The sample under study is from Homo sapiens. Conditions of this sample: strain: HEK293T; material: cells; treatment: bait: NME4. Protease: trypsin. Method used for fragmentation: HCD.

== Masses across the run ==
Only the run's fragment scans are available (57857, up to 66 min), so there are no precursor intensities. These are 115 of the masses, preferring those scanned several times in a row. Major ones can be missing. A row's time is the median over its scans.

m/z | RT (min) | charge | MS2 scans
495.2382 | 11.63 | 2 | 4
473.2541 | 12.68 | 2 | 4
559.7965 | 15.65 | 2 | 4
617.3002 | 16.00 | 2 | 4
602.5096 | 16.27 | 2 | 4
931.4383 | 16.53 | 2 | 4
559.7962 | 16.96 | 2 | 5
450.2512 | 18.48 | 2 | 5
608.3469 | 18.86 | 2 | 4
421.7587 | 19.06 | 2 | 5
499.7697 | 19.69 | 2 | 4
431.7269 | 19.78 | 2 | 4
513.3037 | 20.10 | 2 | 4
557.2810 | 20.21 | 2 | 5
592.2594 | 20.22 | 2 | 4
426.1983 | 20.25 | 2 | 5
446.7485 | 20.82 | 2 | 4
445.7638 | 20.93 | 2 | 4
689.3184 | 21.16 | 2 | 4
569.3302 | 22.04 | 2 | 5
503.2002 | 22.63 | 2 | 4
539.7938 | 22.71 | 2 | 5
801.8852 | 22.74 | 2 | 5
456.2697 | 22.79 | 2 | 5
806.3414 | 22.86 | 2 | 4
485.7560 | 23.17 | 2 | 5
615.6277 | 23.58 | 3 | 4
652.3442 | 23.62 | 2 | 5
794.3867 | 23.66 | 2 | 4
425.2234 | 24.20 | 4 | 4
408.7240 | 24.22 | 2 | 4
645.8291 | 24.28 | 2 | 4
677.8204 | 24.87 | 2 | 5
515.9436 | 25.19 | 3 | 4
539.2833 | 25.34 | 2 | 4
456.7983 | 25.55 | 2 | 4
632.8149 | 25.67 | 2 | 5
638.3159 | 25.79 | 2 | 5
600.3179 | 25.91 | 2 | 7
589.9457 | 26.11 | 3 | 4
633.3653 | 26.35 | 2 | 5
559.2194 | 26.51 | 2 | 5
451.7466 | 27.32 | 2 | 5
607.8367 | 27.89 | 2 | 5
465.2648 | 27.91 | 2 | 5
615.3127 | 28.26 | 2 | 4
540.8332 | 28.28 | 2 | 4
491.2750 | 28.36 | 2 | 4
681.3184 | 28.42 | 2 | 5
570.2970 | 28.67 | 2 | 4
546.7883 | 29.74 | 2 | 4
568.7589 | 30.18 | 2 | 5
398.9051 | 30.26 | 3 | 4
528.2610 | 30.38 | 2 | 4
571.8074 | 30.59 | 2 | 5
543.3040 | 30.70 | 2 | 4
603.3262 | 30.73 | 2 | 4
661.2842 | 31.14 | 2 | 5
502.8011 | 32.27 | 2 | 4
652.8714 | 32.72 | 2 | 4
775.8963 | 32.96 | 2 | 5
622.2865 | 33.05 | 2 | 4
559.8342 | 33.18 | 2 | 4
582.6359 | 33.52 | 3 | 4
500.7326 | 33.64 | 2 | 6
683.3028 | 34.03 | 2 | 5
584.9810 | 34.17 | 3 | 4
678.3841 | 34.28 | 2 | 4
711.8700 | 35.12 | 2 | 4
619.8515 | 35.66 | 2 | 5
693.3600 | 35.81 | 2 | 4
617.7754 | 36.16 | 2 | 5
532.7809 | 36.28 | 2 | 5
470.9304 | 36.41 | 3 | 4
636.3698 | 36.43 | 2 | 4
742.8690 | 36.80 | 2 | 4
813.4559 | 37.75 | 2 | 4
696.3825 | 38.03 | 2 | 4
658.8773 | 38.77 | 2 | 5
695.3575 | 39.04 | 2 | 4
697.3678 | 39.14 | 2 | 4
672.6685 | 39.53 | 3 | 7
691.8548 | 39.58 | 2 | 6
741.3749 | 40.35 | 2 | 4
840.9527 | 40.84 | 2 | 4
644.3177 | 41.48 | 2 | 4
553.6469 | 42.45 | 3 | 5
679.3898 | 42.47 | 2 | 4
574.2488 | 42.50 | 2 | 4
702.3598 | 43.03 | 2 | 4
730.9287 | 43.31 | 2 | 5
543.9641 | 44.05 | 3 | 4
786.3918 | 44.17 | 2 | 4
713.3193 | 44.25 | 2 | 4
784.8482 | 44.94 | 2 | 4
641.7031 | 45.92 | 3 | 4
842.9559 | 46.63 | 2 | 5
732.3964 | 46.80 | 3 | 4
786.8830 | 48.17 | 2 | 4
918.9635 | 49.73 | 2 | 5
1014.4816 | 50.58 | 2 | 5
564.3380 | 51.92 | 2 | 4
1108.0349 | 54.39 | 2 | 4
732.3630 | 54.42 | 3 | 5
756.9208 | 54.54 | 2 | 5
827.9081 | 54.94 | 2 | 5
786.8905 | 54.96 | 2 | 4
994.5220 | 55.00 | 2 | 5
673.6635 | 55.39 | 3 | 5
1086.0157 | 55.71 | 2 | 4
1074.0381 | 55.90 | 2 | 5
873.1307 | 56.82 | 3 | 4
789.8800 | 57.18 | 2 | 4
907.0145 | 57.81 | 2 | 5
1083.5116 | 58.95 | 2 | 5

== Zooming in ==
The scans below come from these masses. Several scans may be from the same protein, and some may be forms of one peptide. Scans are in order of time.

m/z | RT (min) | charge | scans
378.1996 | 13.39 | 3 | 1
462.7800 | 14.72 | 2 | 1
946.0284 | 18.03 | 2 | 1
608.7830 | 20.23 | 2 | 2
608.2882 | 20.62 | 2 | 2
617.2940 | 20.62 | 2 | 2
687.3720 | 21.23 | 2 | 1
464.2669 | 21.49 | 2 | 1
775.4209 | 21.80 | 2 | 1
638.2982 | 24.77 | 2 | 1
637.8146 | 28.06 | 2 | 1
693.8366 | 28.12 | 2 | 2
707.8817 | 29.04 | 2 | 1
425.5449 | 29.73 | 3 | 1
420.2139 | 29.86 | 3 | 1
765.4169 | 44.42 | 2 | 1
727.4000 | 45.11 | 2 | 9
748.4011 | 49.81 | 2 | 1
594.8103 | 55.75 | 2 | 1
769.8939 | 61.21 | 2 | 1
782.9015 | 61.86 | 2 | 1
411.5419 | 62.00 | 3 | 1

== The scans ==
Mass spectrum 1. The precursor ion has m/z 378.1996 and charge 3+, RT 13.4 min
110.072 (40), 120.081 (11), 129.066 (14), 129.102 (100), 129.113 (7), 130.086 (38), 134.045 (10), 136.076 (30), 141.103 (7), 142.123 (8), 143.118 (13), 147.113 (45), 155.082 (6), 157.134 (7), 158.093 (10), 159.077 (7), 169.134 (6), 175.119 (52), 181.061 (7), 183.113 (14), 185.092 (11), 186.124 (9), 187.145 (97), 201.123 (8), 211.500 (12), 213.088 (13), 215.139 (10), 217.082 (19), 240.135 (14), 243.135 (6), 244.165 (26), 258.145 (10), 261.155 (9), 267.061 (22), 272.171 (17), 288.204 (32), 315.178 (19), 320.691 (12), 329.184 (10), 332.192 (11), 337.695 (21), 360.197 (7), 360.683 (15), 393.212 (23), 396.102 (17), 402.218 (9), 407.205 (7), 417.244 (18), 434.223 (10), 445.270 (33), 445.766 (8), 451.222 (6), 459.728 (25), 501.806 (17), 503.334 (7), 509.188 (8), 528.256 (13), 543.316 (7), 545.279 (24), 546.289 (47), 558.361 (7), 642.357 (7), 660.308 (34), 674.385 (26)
ID: TIDEKEELR
Probability: 99%
Alternative assignments: none
Peak annotations: 175.12 [y1], 288.20 [y2], 417.24 [y3], 546.29 [y4], 674.39 [y5], 337.70 [y5++], 402.22 [y6++], 459.73 [y7++], 215.14 [b2], 158.09 [y1-NH3], 329.18 [y5-NH3++], 393.21 [y6-H2O++], 451.22 [y7-NH3++], 187.15 [a2], 129.11 [imm(R)]

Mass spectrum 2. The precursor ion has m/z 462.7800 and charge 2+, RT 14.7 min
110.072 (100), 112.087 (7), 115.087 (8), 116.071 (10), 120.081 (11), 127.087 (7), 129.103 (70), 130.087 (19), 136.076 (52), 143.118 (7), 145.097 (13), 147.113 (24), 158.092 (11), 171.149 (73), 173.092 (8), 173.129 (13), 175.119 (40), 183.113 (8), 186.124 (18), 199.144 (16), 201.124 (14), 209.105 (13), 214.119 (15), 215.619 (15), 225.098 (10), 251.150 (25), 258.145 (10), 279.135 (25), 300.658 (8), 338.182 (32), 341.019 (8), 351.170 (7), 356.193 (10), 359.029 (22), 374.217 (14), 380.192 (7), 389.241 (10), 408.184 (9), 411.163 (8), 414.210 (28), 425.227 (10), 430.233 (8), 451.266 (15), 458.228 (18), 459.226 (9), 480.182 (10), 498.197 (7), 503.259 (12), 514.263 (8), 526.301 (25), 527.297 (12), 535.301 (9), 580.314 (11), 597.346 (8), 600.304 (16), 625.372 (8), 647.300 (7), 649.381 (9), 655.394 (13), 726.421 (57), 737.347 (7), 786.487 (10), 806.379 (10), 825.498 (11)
ID: VVTVHLEK
Probability: 99%
Alternative assignments: none
Peak annotations: 147.11 [y1], 389.24 [y3], 526.30 [y4], 625.37 [y5], 726.42 [y6], 825.50 [y7], 199.14 [b2], 129.10 [y1-H2O], 130.09 [y1-NH3], 258.15 [y2-H2O], 171.15 [a2], 338.18 [TVH internal], 380.19 [HLE internal], 451.27 [TVHL internal], 110.07 [imm(H)]

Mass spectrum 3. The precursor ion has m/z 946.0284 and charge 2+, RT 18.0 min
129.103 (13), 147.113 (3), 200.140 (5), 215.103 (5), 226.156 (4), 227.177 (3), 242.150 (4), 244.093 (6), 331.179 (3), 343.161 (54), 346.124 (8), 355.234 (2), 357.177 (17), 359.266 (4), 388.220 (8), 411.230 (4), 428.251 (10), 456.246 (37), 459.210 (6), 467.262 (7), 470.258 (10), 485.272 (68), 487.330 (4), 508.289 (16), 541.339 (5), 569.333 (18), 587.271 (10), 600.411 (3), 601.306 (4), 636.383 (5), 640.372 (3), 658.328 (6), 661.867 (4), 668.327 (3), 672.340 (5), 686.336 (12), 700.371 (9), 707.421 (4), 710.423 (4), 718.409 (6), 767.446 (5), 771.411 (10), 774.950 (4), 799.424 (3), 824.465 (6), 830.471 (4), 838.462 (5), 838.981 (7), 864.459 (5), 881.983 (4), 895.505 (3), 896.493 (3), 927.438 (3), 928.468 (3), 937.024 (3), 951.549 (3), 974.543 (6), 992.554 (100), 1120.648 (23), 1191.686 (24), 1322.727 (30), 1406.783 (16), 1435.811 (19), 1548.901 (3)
ID: VDQIIMAKPAGGPKPPSGK
Probability: 99%
Alternative assignments: none
Peak annotations: 147.11 [y1], 388.22 [y4], 485.27 [y5], 710.42 [y7], 767.45 [y8], 824.47 [y9], 895.51 [y10], 992.55 [y11], 1120.65 [y12], 1191.69 [y13], 1322.73 [y14], 661.87 [y14++], 1435.81 [y15], 718.41 [y15++], 1548.90 [y16], 774.95 [y16++], 838.98 [y17++], 896.49 [y18++], 215.10 [b2], 343.16 [b3], 456.25 [b4], 569.33 [b5], 700.37 [b6], 771.41 [b7], 1406.78 [b14], 129.10 [y1-H2O], 467.26 [y5-H2O], 974.54 [y11-H2O], 830.47 [y17-NH3++], 864.46 [b18-NH3++], 428.25 [a4], 541.34 [a5], 937.02 [parent-H2O++], 200.14 [AK internal], 226.16 [KP internal], 227.18 [II internal], 242.15 [QI internal], 244.09 [DQ internal], 331.18 [MAK internal], 355.23 [QII internal], 357.18 [DQI internal], 508.29 [PAGGPK internal]

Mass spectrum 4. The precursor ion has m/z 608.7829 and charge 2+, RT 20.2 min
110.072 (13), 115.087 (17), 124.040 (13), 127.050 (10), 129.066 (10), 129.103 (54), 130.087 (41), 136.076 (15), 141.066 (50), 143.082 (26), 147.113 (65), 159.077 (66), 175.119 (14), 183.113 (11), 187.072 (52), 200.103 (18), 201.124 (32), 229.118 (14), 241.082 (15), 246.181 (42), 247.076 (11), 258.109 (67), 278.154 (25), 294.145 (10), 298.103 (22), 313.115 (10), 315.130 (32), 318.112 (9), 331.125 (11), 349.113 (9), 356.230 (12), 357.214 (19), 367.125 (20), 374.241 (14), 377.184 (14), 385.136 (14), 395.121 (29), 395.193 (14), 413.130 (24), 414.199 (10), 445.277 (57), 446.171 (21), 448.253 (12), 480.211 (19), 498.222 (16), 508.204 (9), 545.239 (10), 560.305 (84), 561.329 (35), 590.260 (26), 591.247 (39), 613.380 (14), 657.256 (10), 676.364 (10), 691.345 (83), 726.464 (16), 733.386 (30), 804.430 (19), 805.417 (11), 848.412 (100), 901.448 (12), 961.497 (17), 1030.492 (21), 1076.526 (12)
ID: GEEN(-nh3)LMDAQVK
Probability: 75%
Alternative assignments: something unlisted [25%]
Peak annotations: 147.11 [y1], 246.18 [y2], 374.24 [y3], 445.28 [y4], 560.31 [y5], 691.35 [y6], 804.43 [y7], 901.45 [y8], 1030.49 [y9], 187.07 [b2], 413.13 [b4], 657.26 [b6], 129.10 [y1-H2O], 130.09 [y1-NH3], 356.23 [y3-H2O], 357.21 [y3-NH3], 298.10 [b3-H2O], 395.12 [b4-H2O], 508.20 [b5-H2O], 159.08 [a2], 385.14 [a4], 200.10 [AQ internal], 247.08 [MD internal], 315.13 [DAQ internal], 318.11 [MDA internal], 414.20 [DAQV internal], 446.17 [MDAQ internal]

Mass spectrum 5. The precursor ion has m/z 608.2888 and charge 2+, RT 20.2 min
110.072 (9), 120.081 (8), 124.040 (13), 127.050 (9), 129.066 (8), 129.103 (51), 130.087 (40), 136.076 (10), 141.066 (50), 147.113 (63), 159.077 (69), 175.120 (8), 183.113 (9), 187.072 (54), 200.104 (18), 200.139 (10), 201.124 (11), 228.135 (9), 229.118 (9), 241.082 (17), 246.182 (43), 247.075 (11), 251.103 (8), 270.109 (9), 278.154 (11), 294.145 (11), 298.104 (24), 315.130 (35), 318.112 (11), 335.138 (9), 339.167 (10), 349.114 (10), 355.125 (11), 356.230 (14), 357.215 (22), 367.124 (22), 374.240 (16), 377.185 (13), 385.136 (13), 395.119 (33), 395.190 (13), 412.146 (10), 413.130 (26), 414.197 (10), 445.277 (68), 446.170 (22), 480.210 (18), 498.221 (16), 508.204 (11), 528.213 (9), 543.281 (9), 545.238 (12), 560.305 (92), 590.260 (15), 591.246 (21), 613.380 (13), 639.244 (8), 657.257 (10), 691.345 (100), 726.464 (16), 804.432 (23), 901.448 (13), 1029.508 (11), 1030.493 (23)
ID: GEE(-h2o)NLMDAQVK
Probability: 85%
Alternative assignments: something unlisted [15%]
Peak annotations: 147.11 [y1], 246.18 [y2], 374.24 [y3], 445.28 [y4], 560.31 [y5], 691.35 [y6], 804.43 [y7], 1029.51 [y9], 187.07 [b2], 298.10 [b3], 412.15 [b4], 129.10 [y1-H2O], 130.09 [y1-NH3], 356.23 [y3-H2O], 357.22 [y3-NH3], 543.28 [y5-NH3], 901.45 [y8-NH3], 395.12 [b4-NH3], 508.20 [b5-NH3], 639.24 [b6-NH3], 159.08 [a2], 270.11 [a3], 200.10 [AQ internal], 200.14 [NL-CO internal], 228.14 [NL internal], 241.08 [EE(-h2o) internal], 247.08 [MD internal], 315.13 [DAQ internal], 318.11 [MDA internal], 339.17 [E(-h2o)NL internal], 355.13 [EE(-h2o)N internal], 414.20 [DAQV internal], 446.17 [MDAQ internal]

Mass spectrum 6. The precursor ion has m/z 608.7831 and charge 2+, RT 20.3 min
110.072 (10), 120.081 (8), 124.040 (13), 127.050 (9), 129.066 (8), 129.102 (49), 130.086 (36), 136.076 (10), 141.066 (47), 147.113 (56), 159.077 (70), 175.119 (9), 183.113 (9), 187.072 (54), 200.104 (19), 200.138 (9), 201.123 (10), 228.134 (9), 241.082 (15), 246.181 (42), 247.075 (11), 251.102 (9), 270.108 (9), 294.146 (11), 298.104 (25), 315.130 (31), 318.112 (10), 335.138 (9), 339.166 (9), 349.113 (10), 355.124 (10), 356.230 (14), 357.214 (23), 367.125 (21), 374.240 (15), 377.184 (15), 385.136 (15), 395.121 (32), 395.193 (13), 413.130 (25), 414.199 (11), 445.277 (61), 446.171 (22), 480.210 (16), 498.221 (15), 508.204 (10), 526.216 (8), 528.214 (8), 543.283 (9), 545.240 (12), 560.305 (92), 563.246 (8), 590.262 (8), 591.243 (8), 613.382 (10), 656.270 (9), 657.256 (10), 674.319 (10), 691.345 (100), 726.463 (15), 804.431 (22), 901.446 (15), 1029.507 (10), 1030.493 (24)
Relative to scan 5, the neutral mass is about 0.99 Da heavier. Recurring here: scan 5's b2, y1, y2, y3, y4, y5, y6 and y7. Shifted by that mass: scan 5's b4 to 413.13, y9 to 1030.49.
ID: GEEN(-nh3)LMDAQVK
Probability: 75%
Alternative assignments: something unlisted [25%]
Peak annotations: 147.11 [y1], 246.18 [y2], 374.24 [y3], 445.28 [y4], 560.31 [y5], 691.35 [y6], 804.43 [y7], 901.45 [y8], 1030.49 [y9], 187.07 [b2], 413.13 [b4], 526.22 [b5], 657.26 [b6], 129.10 [y1-H2O], 130.09 [y1-NH3], 356.23 [y3-H2O], 357.21 [y3-NH3], 543.28 [y5-NH3], 674.32 [y6-NH3], 298.10 [b3-H2O], 395.12 [b4-H2O], 508.20 [b5-H2O], 159.08 [a2], 385.14 [a4], 498.22 [a5], 200.10 [AQ internal], 200.14 [QV-CO internal], 228.13 [QV internal], 247.08 [MD internal], 315.13 [DAQ internal], 318.11 [MDA internal], 414.20 [DAQV internal], 446.17 [MDAQ internal]

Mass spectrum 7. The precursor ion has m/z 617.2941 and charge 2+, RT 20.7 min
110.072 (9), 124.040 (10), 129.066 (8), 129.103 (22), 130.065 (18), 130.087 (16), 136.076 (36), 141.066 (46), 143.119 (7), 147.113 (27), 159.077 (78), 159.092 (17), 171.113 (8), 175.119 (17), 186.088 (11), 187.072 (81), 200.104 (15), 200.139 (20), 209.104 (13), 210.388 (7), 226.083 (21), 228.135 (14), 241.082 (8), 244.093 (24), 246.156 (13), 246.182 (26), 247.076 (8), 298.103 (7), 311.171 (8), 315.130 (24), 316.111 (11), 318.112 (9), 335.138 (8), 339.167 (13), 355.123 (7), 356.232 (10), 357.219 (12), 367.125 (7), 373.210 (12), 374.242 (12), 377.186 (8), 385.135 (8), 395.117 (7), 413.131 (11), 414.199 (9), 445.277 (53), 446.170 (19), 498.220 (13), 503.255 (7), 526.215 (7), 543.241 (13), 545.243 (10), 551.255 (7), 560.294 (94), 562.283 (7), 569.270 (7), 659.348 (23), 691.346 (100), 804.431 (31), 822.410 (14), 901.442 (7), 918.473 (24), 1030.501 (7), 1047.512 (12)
Compared with scan 5, the neutral mass is about 18.01 Da heavier. Shared peaks include scan 5's b2, y1, y2, y3, y4, y6 and y7. Shifted by that mass: that scan's b3 to 316.11, y9 to 1047.51.
ID: GEENLMDAQVK
Probability: 99%
Alternative assignments: none
Peak annotations: 147.11 [y1], 246.18 [y2], 374.24 [y3], 445.28 [y4], 691.35 [y6], 804.43 [y7], 918.47 [y8], 1047.51 [y9], 187.07 [b2], 316.11 [b3], 543.24 [b5], 129.10 [y1-H2O], 130.09 [y1-NH3], 356.23 [y3-H2O], 901.44 [y8-NH3], 298.10 [b3-H2O], 413.13 [b4-NH3], 526.22 [b5-NH3], 159.08 [a2], 200.10 [AQ internal], 200.14 [NL-CO internal], 226.08 [EN-H2O internal], 228.14 [NL internal], 244.09 [EN internal], 247.08 [MD internal], 315.13 [DAQ internal], 318.11 [MDA internal], 414.20 [DAQV internal], 446.17 [MDAQ internal]

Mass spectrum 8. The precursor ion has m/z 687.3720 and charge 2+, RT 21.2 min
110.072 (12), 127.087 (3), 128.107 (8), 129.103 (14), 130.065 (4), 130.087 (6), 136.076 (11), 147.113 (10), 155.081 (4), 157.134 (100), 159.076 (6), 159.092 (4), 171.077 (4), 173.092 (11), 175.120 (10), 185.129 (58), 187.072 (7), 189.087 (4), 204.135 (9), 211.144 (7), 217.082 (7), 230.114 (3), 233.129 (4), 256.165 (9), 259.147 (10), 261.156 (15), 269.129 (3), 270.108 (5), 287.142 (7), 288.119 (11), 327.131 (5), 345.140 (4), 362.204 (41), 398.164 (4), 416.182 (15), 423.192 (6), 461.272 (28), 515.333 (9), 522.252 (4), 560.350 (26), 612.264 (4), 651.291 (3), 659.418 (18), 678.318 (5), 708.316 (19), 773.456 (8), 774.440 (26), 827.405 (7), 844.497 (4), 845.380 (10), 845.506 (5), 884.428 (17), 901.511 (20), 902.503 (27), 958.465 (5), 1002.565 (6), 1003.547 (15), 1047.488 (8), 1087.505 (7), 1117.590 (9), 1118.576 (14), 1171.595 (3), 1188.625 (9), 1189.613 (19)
ID: AIADTGAN(deam)VVVTGGK
Probability: 70%
Alternative assignments: AIADTGANVVVTGGK isolated at M+1 [15%]; something unlisted [15%]
The 1 Da shift has two readings: isotope or deamidation.
Peak annotations under the best match: 147.11 [y1], 204.14 [y2], 261.16 [y3], 362.20 [y4], 461.27 [y5], 560.35 [y6], 659.42 [y7], 774.44 [y8], 902.50 [y10], 1003.55 [y11], 1118.58 [y12], 1189.61 [y13], 185.13 [b2], 256.17 [b3], 129.10 [y1-H2O], 130.09 [y1-NH3], 1171.60 [y13-H2O], 157.13 [a2], 159.08 [TG internal], 187.07 [AD internal], 189.09 [DT-CO internal], 217.08 [DT internal], 230.11 [TGA internal], 270.11 [ADT-H2O internal], 288.12 [ADT internal], 345.14 [ADTG internal]

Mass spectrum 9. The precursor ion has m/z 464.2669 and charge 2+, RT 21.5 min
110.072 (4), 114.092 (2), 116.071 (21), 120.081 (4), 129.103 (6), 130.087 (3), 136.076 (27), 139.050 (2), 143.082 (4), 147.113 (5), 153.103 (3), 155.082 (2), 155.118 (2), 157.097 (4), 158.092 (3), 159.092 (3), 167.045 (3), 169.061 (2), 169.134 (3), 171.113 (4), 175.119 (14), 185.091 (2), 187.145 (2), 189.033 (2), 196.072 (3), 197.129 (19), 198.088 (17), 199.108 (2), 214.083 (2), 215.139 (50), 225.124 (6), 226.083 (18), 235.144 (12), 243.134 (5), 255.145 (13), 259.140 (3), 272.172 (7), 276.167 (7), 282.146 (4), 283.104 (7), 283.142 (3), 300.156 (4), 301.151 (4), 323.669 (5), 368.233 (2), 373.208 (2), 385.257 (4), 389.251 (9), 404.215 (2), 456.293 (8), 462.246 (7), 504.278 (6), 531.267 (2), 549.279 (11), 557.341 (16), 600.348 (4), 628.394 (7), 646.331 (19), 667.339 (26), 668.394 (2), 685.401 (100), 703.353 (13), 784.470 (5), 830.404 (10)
ID: (ac)-TVGATALPR
Probability: 85%
Alternative assignments: something unlisted [15%]
Peak annotations: 175.12 [y1], 272.17 [y2], 385.26 [y3], 456.29 [y4], 557.34 [y5], 685.40 [y7], 784.47 [y8], 243.13 [b2], 300.16 [b3], 158.09 [y1-NH3], 255.15 [y2-NH3], 368.23 [y3-NH3], 225.12 [b2-H2O], 282.15 [b3-H2O], 116.07 [a1], 215.14 [a2], 129.10 [VG-CO internal], 157.10 [VG internal], 301.15 [GATA internal]

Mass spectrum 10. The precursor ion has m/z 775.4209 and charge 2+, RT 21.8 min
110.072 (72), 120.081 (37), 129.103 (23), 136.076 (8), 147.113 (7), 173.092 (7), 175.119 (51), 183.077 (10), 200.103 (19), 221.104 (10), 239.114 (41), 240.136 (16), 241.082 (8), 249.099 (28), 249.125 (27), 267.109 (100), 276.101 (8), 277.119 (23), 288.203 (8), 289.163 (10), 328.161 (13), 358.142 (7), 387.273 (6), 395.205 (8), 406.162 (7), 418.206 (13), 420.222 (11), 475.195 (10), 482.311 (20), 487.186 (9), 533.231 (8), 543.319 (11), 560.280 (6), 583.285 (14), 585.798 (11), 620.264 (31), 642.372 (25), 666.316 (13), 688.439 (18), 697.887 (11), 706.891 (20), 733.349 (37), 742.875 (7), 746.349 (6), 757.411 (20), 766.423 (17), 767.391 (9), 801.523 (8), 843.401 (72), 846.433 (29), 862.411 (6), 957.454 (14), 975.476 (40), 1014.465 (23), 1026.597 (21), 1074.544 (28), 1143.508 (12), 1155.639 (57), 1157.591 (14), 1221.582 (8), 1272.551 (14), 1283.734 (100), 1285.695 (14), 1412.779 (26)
ID: HEKED(-h2o)GAISTIVLR
Probability: 85%
Alternative assignments: something unlisted [15%]
Peak annotations: 175.12 [y1], 288.20 [y2], 387.27 [y3], 688.44 [y6], 801.52 [y7], 1026.60 [y10], 1155.64 [y11], 1283.73 [y12], 642.37 [y12++], 1412.78 [y13], 706.89 [y13++], 267.11 [b2], 395.21 [b3], 862.41 [b8], 697.89 [y13-H2O++], 249.10 [b2-H2O], 239.11 [a2], 766.42 [parent-H2O++], 110.07 [imm(H)]

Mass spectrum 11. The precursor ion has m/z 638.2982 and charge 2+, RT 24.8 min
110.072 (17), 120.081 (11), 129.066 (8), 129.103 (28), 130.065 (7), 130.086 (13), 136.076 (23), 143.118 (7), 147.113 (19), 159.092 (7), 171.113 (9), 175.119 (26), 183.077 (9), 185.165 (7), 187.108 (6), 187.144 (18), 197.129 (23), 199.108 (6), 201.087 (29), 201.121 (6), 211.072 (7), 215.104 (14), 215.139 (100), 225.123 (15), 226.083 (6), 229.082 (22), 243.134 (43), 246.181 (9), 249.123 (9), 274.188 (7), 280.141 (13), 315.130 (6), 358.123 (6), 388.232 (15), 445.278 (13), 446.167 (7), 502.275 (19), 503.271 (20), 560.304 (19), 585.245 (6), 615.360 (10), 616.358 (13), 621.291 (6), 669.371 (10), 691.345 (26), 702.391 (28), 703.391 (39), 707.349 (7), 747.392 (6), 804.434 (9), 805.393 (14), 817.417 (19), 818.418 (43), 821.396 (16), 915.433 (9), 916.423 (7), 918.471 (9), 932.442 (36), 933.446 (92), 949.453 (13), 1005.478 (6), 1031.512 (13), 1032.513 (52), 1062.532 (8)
Against scan 7, this peptide measures about 42.01 Da heavier. Recurring here: that scan's y1, y2, y4, y6, y7 and y8. Moved by the same mass: scan 7's b2 to 229.08, b3 to 358.12, b5 to 585.25.
ID: (ac)-GEENLMDAQVK
Probability: 85%
Alternative assignments: something unlisted [15%]
Peak annotations: 147.11 [y1], 246.18 [y2], 445.28 [y4], 560.30 [y5], 691.35 [y6], 804.43 [y7], 918.47 [y8], 229.08 [b2], 358.12 [b3], 585.25 [b5], 129.10 [y1-H2O], 130.09 [y1-NH3], 211.07 [b2-H2O], 201.09 [a2]

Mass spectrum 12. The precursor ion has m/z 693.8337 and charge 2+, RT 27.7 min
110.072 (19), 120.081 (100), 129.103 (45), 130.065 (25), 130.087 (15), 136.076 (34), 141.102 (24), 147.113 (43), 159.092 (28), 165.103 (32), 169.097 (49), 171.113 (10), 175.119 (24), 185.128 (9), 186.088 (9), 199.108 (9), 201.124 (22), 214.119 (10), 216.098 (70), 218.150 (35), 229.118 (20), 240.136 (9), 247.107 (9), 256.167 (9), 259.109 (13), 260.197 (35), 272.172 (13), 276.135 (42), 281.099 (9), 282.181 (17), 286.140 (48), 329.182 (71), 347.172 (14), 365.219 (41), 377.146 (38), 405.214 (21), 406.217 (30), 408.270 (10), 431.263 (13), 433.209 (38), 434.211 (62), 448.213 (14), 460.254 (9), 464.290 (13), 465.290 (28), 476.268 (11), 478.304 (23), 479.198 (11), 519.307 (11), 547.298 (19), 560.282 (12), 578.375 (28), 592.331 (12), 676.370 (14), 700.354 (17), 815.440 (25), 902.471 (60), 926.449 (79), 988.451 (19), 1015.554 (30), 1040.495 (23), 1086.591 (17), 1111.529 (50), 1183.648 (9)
ID: FQANPEANWGPR
Probability: 99%
Alternative assignments: none
Peak annotations: 175.12 [y1], 272.17 [y2], 700.35 [y6], 926.45 [y8], 1040.50 [y9], 1111.53 [y10], 276.14 [b2], 347.17 [b3], 259.11 [b2-NH3], 120.08 [imm(F)], 159.09 [imm(W)]

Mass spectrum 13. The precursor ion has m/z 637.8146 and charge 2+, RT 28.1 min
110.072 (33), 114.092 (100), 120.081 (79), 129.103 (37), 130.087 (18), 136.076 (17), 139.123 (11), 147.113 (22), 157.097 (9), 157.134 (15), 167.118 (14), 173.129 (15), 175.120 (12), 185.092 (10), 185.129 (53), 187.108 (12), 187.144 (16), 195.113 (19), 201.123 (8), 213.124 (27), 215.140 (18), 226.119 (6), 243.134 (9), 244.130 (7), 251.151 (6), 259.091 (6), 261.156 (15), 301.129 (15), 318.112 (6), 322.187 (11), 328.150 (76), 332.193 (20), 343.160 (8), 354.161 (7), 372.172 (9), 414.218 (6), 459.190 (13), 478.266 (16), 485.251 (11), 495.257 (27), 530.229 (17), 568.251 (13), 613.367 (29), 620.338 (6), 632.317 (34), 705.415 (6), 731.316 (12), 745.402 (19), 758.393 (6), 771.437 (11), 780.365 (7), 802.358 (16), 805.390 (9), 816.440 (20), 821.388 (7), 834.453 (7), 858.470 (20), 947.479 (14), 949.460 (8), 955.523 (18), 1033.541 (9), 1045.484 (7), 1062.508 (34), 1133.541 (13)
ID: (ac)-VADMALHYANK
Probability: 90%
Alternative assignments: none
Peak annotations: 147.11 [y1], 261.16 [y2], 332.19 [y3], 495.26 [y4], 632.32 [y5], 745.40 [y6], 816.44 [y7], 947.48 [y8], 1062.51 [y9], 1133.54 [y10], 213.12 [b2], 328.15 [b3], 459.19 [b4], 530.23 [b5], 129.10 [y1-H2O], 130.09 [y1-NH3], 244.13 [y2-NH3], 1045.48 [y9-NH3], 195.11 [b2-H2O], 114.09 [a1], 185.13 [a2], 251.15 [LH internal], 301.13 [HY internal], 318.11 [ADM internal], 322.19 [ALH internal], 485.25 [ALHY internal], 110.07 [imm(H)], 136.08 [imm(Y)]

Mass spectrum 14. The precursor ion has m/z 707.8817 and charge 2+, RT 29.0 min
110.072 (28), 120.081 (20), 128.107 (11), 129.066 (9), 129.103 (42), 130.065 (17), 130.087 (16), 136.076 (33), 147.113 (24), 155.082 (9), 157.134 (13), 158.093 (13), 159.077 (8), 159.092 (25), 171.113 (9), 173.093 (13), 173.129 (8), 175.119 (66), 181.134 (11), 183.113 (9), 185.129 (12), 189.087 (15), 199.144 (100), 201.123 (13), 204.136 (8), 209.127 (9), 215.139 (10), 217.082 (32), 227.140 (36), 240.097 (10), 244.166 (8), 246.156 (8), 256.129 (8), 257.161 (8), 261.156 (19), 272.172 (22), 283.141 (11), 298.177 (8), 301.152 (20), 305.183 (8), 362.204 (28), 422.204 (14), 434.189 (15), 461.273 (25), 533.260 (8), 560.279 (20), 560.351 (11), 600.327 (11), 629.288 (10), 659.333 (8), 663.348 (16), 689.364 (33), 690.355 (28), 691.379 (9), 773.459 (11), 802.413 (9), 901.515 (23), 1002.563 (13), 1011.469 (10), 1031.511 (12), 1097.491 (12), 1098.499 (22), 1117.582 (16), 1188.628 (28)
ID: (ac)-AIADTGANVVVTGGK
Probability: 80%
Alternative assignments: something unlisted [20%]
Peak annotations: 147.11 [y1], 204.14 [y2], 261.16 [y3], 362.20 [y4], 461.27 [y5], 773.46 [y8], 901.52 [y10], 1002.56 [y11], 1117.58 [y12], 1188.63 [y13], 227.14 [b2], 298.18 [b3], 129.10 [y1-H2O], 130.09 [y1-NH3], 209.13 [b2-H2O], 199.14 [a2]

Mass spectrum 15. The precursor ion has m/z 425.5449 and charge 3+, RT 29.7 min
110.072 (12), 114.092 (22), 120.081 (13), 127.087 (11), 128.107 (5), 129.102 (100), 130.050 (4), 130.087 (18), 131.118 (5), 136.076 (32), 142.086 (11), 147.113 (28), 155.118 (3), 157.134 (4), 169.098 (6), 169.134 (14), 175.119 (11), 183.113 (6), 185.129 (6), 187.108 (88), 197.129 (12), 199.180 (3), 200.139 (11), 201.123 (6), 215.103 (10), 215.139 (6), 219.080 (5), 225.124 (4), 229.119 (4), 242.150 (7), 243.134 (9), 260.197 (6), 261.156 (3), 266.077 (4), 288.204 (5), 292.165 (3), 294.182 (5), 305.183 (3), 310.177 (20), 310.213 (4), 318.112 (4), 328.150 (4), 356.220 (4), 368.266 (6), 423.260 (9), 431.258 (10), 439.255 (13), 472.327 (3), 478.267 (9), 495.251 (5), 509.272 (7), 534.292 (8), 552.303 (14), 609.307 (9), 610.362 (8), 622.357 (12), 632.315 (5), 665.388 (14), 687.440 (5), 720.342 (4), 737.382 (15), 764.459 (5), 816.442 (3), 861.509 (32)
Same neutral mass as scan 13, at another charge, but 2 min later. Recurring here: that scan's b3, y1, y2, y5 and y7.
ID: (ac)-VADMALHYANK
Probability: 75%
Alternative assignments: VTMNEFEYLK isolated at M+1 [15%]; something unlisted [10%]
Different peptides fit this precursor.
Peak annotations under the best match: 147.11 [y1], 261.16 [y2], 632.32 [y5], 816.44 [y7], 142.09 [b1], 328.15 [b3], 129.10 [y1-H2O], 130.09 [y1-NH3], 114.09 [a1], 185.13 [a2], 318.11 [ADM internal], 110.07 [imm(H)], 136.08 [imm(Y)]

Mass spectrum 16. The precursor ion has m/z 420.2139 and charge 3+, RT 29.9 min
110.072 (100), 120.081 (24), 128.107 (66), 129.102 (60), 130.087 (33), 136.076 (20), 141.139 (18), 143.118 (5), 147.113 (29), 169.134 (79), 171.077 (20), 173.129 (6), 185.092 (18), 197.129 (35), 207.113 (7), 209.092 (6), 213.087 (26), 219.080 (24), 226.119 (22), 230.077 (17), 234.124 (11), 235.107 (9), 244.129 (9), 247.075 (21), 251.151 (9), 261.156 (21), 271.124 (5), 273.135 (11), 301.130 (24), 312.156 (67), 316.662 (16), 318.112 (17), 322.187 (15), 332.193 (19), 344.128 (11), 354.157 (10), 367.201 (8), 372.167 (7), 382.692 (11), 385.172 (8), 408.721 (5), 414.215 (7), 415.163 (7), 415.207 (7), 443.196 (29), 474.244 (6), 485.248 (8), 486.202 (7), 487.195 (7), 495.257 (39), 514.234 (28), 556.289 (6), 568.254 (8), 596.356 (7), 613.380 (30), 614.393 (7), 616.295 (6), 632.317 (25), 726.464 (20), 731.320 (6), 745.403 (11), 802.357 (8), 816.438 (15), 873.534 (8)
Compared with scan 13, the neutral mass is about 15.99 Da lighter. Shared peaks include that scan's y1, y2, y3, y4, y5, y6 and y7. Shifted by that mass: scan 13's b2 to 197.13, b3 to 312.16, b4 to 443.20, b5 to 514.23.
ID: (+26)-VADMALHYANK
Probability: 90%
Alternative assignments: none
Peak annotations: 147.11 [y1], 261.16 [y2], 332.19 [y3], 495.26 [y4], 632.32 [y5], 316.66 [y5++], 745.40 [y6], 816.44 [y7], 408.72 [y7++], 474.24 [y8++], 197.13 [b2], 312.16 [b3], 443.20 [b4], 514.23 [b5], 382.69 [b7++], 129.10 [y1-H2O], 130.09 [y1-NH3], 244.13 [y2-NH3], 169.13 [a2], 414.22 [parent-H2O+++], 207.11 [YA-CO internal], 219.08 [DM-CO internal], 235.11 [YA internal], 247.08 [DM internal], 251.15 [LH internal], 273.14 [HY-CO internal], 301.13 [HY internal], 318.11 [ADM internal], 322.19 [ALH internal], 372.17 [HYA internal], 485.25 [ALHY internal], 110.07 [imm(H)], 136.08 [imm(Y)]

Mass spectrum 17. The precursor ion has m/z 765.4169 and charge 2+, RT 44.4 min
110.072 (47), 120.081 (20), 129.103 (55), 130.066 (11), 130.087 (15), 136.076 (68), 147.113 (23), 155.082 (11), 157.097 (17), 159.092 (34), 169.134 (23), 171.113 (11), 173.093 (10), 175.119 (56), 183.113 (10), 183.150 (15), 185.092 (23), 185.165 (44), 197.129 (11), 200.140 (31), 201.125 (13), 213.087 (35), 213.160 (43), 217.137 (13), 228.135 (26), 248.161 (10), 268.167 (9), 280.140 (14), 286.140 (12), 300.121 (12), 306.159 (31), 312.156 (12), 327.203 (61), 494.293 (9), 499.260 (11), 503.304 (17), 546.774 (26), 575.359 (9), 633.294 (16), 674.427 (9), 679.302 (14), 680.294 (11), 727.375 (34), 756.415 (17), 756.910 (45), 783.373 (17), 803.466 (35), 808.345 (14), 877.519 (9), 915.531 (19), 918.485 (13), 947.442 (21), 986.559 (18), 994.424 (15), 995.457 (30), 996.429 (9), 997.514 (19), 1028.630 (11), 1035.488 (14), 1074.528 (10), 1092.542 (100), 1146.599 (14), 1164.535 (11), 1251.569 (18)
ID: NLRDIDEVSSLLR
Probability: 99%
Alternative assignments: none
Peak annotations: 175.12 [y1], 575.36 [y5], 674.43 [y6], 803.47 [y7], 918.49 [y8], 1146.60 [y10], 228.14 [b2], 499.26 [b4], 727.38 [b6], 200.14 [a2], 756.42 [parent-H2O++], 756.91 [parent-NH3++]

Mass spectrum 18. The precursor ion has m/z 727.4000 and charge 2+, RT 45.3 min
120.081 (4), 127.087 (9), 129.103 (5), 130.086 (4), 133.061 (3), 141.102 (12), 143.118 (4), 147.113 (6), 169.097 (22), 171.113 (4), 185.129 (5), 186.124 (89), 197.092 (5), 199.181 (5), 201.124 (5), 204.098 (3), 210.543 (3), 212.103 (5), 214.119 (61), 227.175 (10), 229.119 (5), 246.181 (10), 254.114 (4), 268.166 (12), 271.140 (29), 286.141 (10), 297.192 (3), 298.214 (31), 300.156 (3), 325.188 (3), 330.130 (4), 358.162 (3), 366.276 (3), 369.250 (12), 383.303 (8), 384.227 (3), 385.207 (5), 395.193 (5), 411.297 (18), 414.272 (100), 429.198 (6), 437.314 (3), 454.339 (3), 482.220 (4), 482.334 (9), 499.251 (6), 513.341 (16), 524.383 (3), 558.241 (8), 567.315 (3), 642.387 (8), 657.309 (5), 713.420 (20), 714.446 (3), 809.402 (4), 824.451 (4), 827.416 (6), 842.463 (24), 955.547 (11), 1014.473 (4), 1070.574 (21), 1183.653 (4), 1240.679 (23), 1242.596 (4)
ID: NVGLDIEAEVPAVK
Probability: 99%
Alternative assignments: none
Peak annotations: 147.11 [y1], 246.18 [y2], 414.27 [y4], 513.34 [y5], 642.39 [y6], 713.42 [y7], 842.46 [y8], 955.55 [y9], 1070.57 [y10], 1183.65 [y11], 1240.68 [y12], 214.12 [b2], 271.14 [b3], 384.23 [b4], 499.25 [b5], 129.10 [y1-H2O], 130.09 [y1-NH3], 824.45 [y8-H2O], 197.09 [b2-NH3], 254.11 [b3-NH3], 482.22 [b5-NH3], 186.12 [a2], 141.10 [PA-CO internal], 143.12 [GL-CO internal], 169.10 [PA internal], 171.11 [GL internal], 201.12 [LD-CO internal], 229.12 [LD internal], 268.17 [VPA internal], 286.14 [GLD internal], 300.16 [AEV internal], 330.13 [EAE internal], 358.16 [DIE internal], 385.21 [VGLD internal], 429.20 [DIEA internal]

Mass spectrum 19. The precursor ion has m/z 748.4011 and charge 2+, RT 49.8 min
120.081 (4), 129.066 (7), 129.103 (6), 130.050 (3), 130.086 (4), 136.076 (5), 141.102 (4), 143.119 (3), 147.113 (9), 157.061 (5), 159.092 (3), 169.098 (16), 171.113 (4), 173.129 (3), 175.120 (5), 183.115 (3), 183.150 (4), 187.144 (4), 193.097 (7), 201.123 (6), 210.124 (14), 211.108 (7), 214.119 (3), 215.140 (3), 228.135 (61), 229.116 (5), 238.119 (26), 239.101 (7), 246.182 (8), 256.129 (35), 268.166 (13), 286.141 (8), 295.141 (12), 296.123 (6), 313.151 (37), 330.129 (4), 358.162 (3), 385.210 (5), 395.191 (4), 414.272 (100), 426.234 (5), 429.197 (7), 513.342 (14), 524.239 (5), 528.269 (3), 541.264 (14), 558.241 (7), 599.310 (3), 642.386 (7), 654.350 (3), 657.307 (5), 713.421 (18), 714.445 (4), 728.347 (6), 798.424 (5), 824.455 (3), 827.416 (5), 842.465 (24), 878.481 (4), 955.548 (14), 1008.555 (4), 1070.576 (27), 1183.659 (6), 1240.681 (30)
Compared with scan 18, this peptide measures about 42.00 Da heavier. Recurring here: that scan's y5, y6, y7, y8, y9, y10, y11 and y12. Moved by the same mass: that scan's b3 to 313.15, b4 to 426.23, b5 to 541.26.
ID: (ac)-NVGLDIEAEVPAVK
Probability: 65%
Alternative assignments: something unlisted [35%]
Peak annotations: 147.11 [y1], 246.18 [y2], 414.27 [y4], 513.34 [y5], 642.39 [y6], 713.42 [y7], 842.47 [y8], 955.55 [y9], 1070.58 [y10], 1183.66 [y11], 1240.68 [y12], 157.06 [b1], 256.13 [b2], 313.15 [b3], 426.23 [b4], 541.26 [b5], 654.35 [b6], 129.10 [y1-H2O], 130.09 [y1-NH3], 824.46 [y8-H2O], 238.12 [b2-H2O], 239.10 [b2-NH3], 295.14 [b3-H2O], 296.12 [b3-NH3], 524.24 [b5-NH3], 129.07 [a1], 228.14 [a2], 141.10 [PA-CO internal], 143.12 [GL-CO internal], 169.10 [PA internal], 171.11 [GL internal], 268.17 [VPA internal], 286.14 [GLD internal], 330.13 [EAE internal], 358.16 [DIE internal], 385.21 [VGLD internal], 429.20 [DIEA internal]

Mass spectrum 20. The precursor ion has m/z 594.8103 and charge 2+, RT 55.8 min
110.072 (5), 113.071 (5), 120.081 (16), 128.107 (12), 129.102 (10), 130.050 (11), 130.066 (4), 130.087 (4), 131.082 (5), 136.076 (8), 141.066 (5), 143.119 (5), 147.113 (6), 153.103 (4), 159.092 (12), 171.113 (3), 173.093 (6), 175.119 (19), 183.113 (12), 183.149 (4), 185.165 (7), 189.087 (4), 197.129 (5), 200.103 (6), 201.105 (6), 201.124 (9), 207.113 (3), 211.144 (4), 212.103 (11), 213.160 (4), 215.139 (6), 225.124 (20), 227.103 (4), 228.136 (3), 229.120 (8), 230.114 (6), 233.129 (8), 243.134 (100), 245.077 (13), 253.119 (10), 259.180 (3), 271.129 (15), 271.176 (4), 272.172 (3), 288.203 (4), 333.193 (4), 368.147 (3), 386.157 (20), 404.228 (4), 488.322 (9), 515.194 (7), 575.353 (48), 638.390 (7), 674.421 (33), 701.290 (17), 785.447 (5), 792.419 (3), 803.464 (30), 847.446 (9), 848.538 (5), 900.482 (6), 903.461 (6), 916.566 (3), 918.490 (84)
Relative to scan 17, the neutral mass is about 341.21 Da lighter. Recurring here: that scan's y1, y5, y6, y7 and y8. Moved by the same mass: that scan's b6 to 386.16 (b3 here).
ID: (ac)-DIDEVSSLLR
Probability: 65%
Alternative assignments: something unlisted [35%]
Peak annotations: 175.12 [y1], 288.20 [y2], 488.32 [y4], 575.35 [y5], 674.42 [y6], 803.46 [y7], 918.49 [y8], 271.13 [b2], 386.16 [b3], 515.19 [b4], 271.18 [y2-NH3], 785.45 [y7-H2O], 900.48 [y8-H2O], 253.12 [b2-H2O], 368.15 [b3-H2O], 130.05 [a1], 243.13 [a2], 183.11 [SL-H2O internal], 201.12 [SL internal], 229.12 [ID internal], 245.08 [DE internal]

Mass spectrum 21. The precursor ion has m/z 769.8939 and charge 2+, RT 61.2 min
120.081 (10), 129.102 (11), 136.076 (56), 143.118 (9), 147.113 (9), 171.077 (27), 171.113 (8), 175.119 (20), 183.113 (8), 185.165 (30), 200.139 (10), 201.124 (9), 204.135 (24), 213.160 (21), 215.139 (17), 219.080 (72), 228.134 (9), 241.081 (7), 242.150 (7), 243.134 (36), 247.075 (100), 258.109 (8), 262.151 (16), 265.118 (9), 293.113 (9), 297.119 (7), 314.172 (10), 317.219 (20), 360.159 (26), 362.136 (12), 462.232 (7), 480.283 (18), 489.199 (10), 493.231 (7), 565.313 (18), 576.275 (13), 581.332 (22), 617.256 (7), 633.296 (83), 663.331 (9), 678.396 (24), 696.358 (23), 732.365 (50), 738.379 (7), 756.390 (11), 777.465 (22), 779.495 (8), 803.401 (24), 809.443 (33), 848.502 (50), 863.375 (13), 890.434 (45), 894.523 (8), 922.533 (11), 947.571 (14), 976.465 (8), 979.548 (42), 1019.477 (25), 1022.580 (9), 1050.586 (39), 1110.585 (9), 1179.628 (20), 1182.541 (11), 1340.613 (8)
ID: DMLEAGILDTYLGK
Probability: 99%
Alternative assignments: none
Peak annotations: 147.11 [y1], 204.14 [y2], 317.22 [y3], 480.28 [y4], 581.33 [y5], 696.36 [y6], 809.44 [y7], 922.53 [y8], 979.55 [y9], 1050.59 [y10], 1179.63 [y11], 247.08 [b2], 360.16 [b3], 489.20 [b4], 617.26 [b6], 129.10 [y1-H2O], 219.08 [a2], 143.12 [GI-CO internal], 171.11 [GI internal], 215.14 [LE-CO internal], 242.15 [AGI internal], 243.13 [LE internal], 258.11 [EAG internal], 265.12 [TY internal], 314.17 [LEA internal], 493.23 [LDTY internal], 136.08 [imm(Y)]

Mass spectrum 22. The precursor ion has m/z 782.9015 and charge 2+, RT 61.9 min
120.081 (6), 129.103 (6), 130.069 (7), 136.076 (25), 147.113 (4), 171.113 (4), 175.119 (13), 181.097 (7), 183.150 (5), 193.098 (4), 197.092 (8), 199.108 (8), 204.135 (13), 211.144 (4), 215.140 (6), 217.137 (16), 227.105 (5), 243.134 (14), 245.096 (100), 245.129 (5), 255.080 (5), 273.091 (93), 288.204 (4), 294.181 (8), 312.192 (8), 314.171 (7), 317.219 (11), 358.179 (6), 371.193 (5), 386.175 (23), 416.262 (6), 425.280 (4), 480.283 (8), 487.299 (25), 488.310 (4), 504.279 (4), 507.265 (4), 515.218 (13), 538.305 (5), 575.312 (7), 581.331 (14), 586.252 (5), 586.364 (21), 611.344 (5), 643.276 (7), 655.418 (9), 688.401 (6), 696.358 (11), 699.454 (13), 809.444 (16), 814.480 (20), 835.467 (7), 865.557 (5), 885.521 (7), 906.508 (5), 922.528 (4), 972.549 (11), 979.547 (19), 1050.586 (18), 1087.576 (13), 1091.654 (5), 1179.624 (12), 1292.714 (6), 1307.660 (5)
Relative to scan 21, this peptide measures about 26.02 Da heavier. Recurring here: scan 21's y4, y5, y6, y7, y8, y9, y10 and y11. Moved by the same mass: scan 21's b2 to 273.09, b3 to 386.18, b4 to 515.22, b6 to 643.28.
ID: (+26)-DMLEAGILDTYLGK
Probability: 85%
Alternative assignments: something unlisted [15%]
Peak annotations: 147.11 [y1], 204.14 [y2], 317.22 [y3], 480.28 [y4], 581.33 [y5], 696.36 [y6], 809.44 [y7], 922.53 [y8], 979.55 [y9], 1050.59 [y10], 1179.62 [y11], 1292.71 [y12], 273.09 [b2], 386.18 [b3], 515.22 [b4], 586.25 [b5], 643.28 [b6], 129.10 [y1-H2O], 255.08 [b2-H2O], 245.10 [a2], 358.18 [a3], 171.11 [GI internal], 215.14 [LE-CO internal], 243.13 [LE internal], 314.17 [LEA internal], 371.19 [LEAG internal], 136.08 [imm(Y)]

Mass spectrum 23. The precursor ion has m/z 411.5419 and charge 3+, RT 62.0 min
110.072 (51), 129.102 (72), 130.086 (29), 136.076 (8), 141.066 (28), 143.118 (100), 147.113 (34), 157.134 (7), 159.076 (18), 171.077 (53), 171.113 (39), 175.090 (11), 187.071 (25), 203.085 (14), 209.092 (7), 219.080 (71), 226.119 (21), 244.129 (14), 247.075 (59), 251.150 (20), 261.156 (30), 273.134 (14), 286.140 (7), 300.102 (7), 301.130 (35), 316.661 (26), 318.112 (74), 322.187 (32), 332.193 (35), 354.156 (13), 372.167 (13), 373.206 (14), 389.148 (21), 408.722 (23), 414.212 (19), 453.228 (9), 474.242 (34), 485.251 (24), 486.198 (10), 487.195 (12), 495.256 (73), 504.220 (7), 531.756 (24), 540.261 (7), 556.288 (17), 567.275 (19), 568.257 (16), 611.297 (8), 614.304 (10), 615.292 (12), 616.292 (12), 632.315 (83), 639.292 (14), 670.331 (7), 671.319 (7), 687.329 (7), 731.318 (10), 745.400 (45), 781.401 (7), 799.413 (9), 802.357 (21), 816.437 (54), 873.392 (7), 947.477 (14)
Compared with scan 16, the neutral mass is about 26.02 Da lighter. Recurring here: scan 16's y3, y4, y5, y5++, y6, y7, y7++ and y8++. Moved by the same mass: that scan's b2 to 171.11, b3 to 286.14.
ID: VADMALHYANK
Probability: 99%
Alternative assignments: none
Peak annotations: 147.11 [y1], 261.16 [y2], 332.19 [y3], 495.26 [y4], 632.32 [y5], 316.66 [y5++], 745.40 [y6], 373.21 [y6++], 816.44 [y7], 408.72 [y7++], 947.48 [y8], 474.24 [y8++], 531.76 [y9++], 567.28 [y10++], 171.11 [b2], 286.14 [b3], 129.10 [y1-H2O], 130.09 [y1-NH3], 244.13 [y2-NH3], 615.29 [y5-NH3], 799.41 [y7-NH3], 143.12 [a2], 159.08 [AD-CO internal], 175.09 [MA-CO internal], 187.07 [AD internal], 203.09 [MA internal], 219.08 [DM-CO internal], 247.08 [DM internal], 251.15 [LH internal], 273.13 [HY-CO internal], 301.13 [HY internal], 318.11 [ADM internal], 322.19 [ALH internal], 372.17 [HYA internal], 389.15 [ADMA internal], 414.21 [LHY internal], 453.23 [MALH internal], 485.25 [ALHY internal], 110.07 [imm(H)], 136.08 [imm(Y)]

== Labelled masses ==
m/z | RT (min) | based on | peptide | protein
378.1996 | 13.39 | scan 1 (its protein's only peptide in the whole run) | TIDEKEELR | UBAP1 (rests on one peptide)
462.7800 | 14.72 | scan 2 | VVTVHLEK | NUDC
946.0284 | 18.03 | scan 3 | VDQIIMAKPAGGPKPPSGK | CCT8
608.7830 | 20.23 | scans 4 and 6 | GEEN(-nh3)LMDAQVK (uncertain) | CCT8, if the peptide is right
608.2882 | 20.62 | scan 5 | GEE(-h2o)NLMDAQVK | CCT8
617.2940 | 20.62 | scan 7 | GEENLMDAQVK | CCT8
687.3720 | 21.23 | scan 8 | AIADTGAN(deam)VVVTGGK (uncertain) | CCT8
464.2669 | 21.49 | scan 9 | (ac)-TVGATALPR | CCT8
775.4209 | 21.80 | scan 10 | HEKED(-h2o)GAISTIVLR | CCT8
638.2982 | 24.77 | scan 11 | (ac)-GEENLMDAQVK | CCT8
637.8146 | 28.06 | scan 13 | (ac)-VADMALHYANK | CCT8
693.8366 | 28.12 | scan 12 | FQANPEANWGPR | TRMT1
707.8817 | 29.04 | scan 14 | (ac)-AIADTGANVVVTGGK (uncertain) | CCT8, if the peptide is right
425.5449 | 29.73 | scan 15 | (ac)-VADMALHYANK (uncertain) | CCT8, if the peptide is right
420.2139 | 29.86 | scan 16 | (+26)-VADMALHYANK | CCT8
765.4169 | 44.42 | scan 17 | NLRDIDEVSSLLR | CCT8
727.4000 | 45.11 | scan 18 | NVGLDIEAEVPAVK | CCT8
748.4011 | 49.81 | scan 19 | (ac)-NVGLDIEAEVPAVK (uncertain) | CCT8, if the peptide is right
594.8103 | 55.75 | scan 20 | (ac)-DIDEVSSLLR (uncertain) | CCT8, if the peptide is right
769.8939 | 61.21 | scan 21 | DMLEAGILDTYLGK | CCT8
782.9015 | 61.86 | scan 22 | (+26)-DMLEAGILDTYLGK | CCT8
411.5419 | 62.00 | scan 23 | VADMALHYANK | CCT8

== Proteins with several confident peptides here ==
- Scans 3, 5, 7, 8, 9, 10, 11, 13, 16, 17, 18, 21, 22 and 23: 9 peptides of T-complex protein 1 subunit theta (CCT8, P50990). These scans cover residues 153-165, 271-307, 327-335, 365-378, 477-504 and 521-539 of its 548 residues. Scans 4, 6, 14, 15, 19 and 20 may belong here too.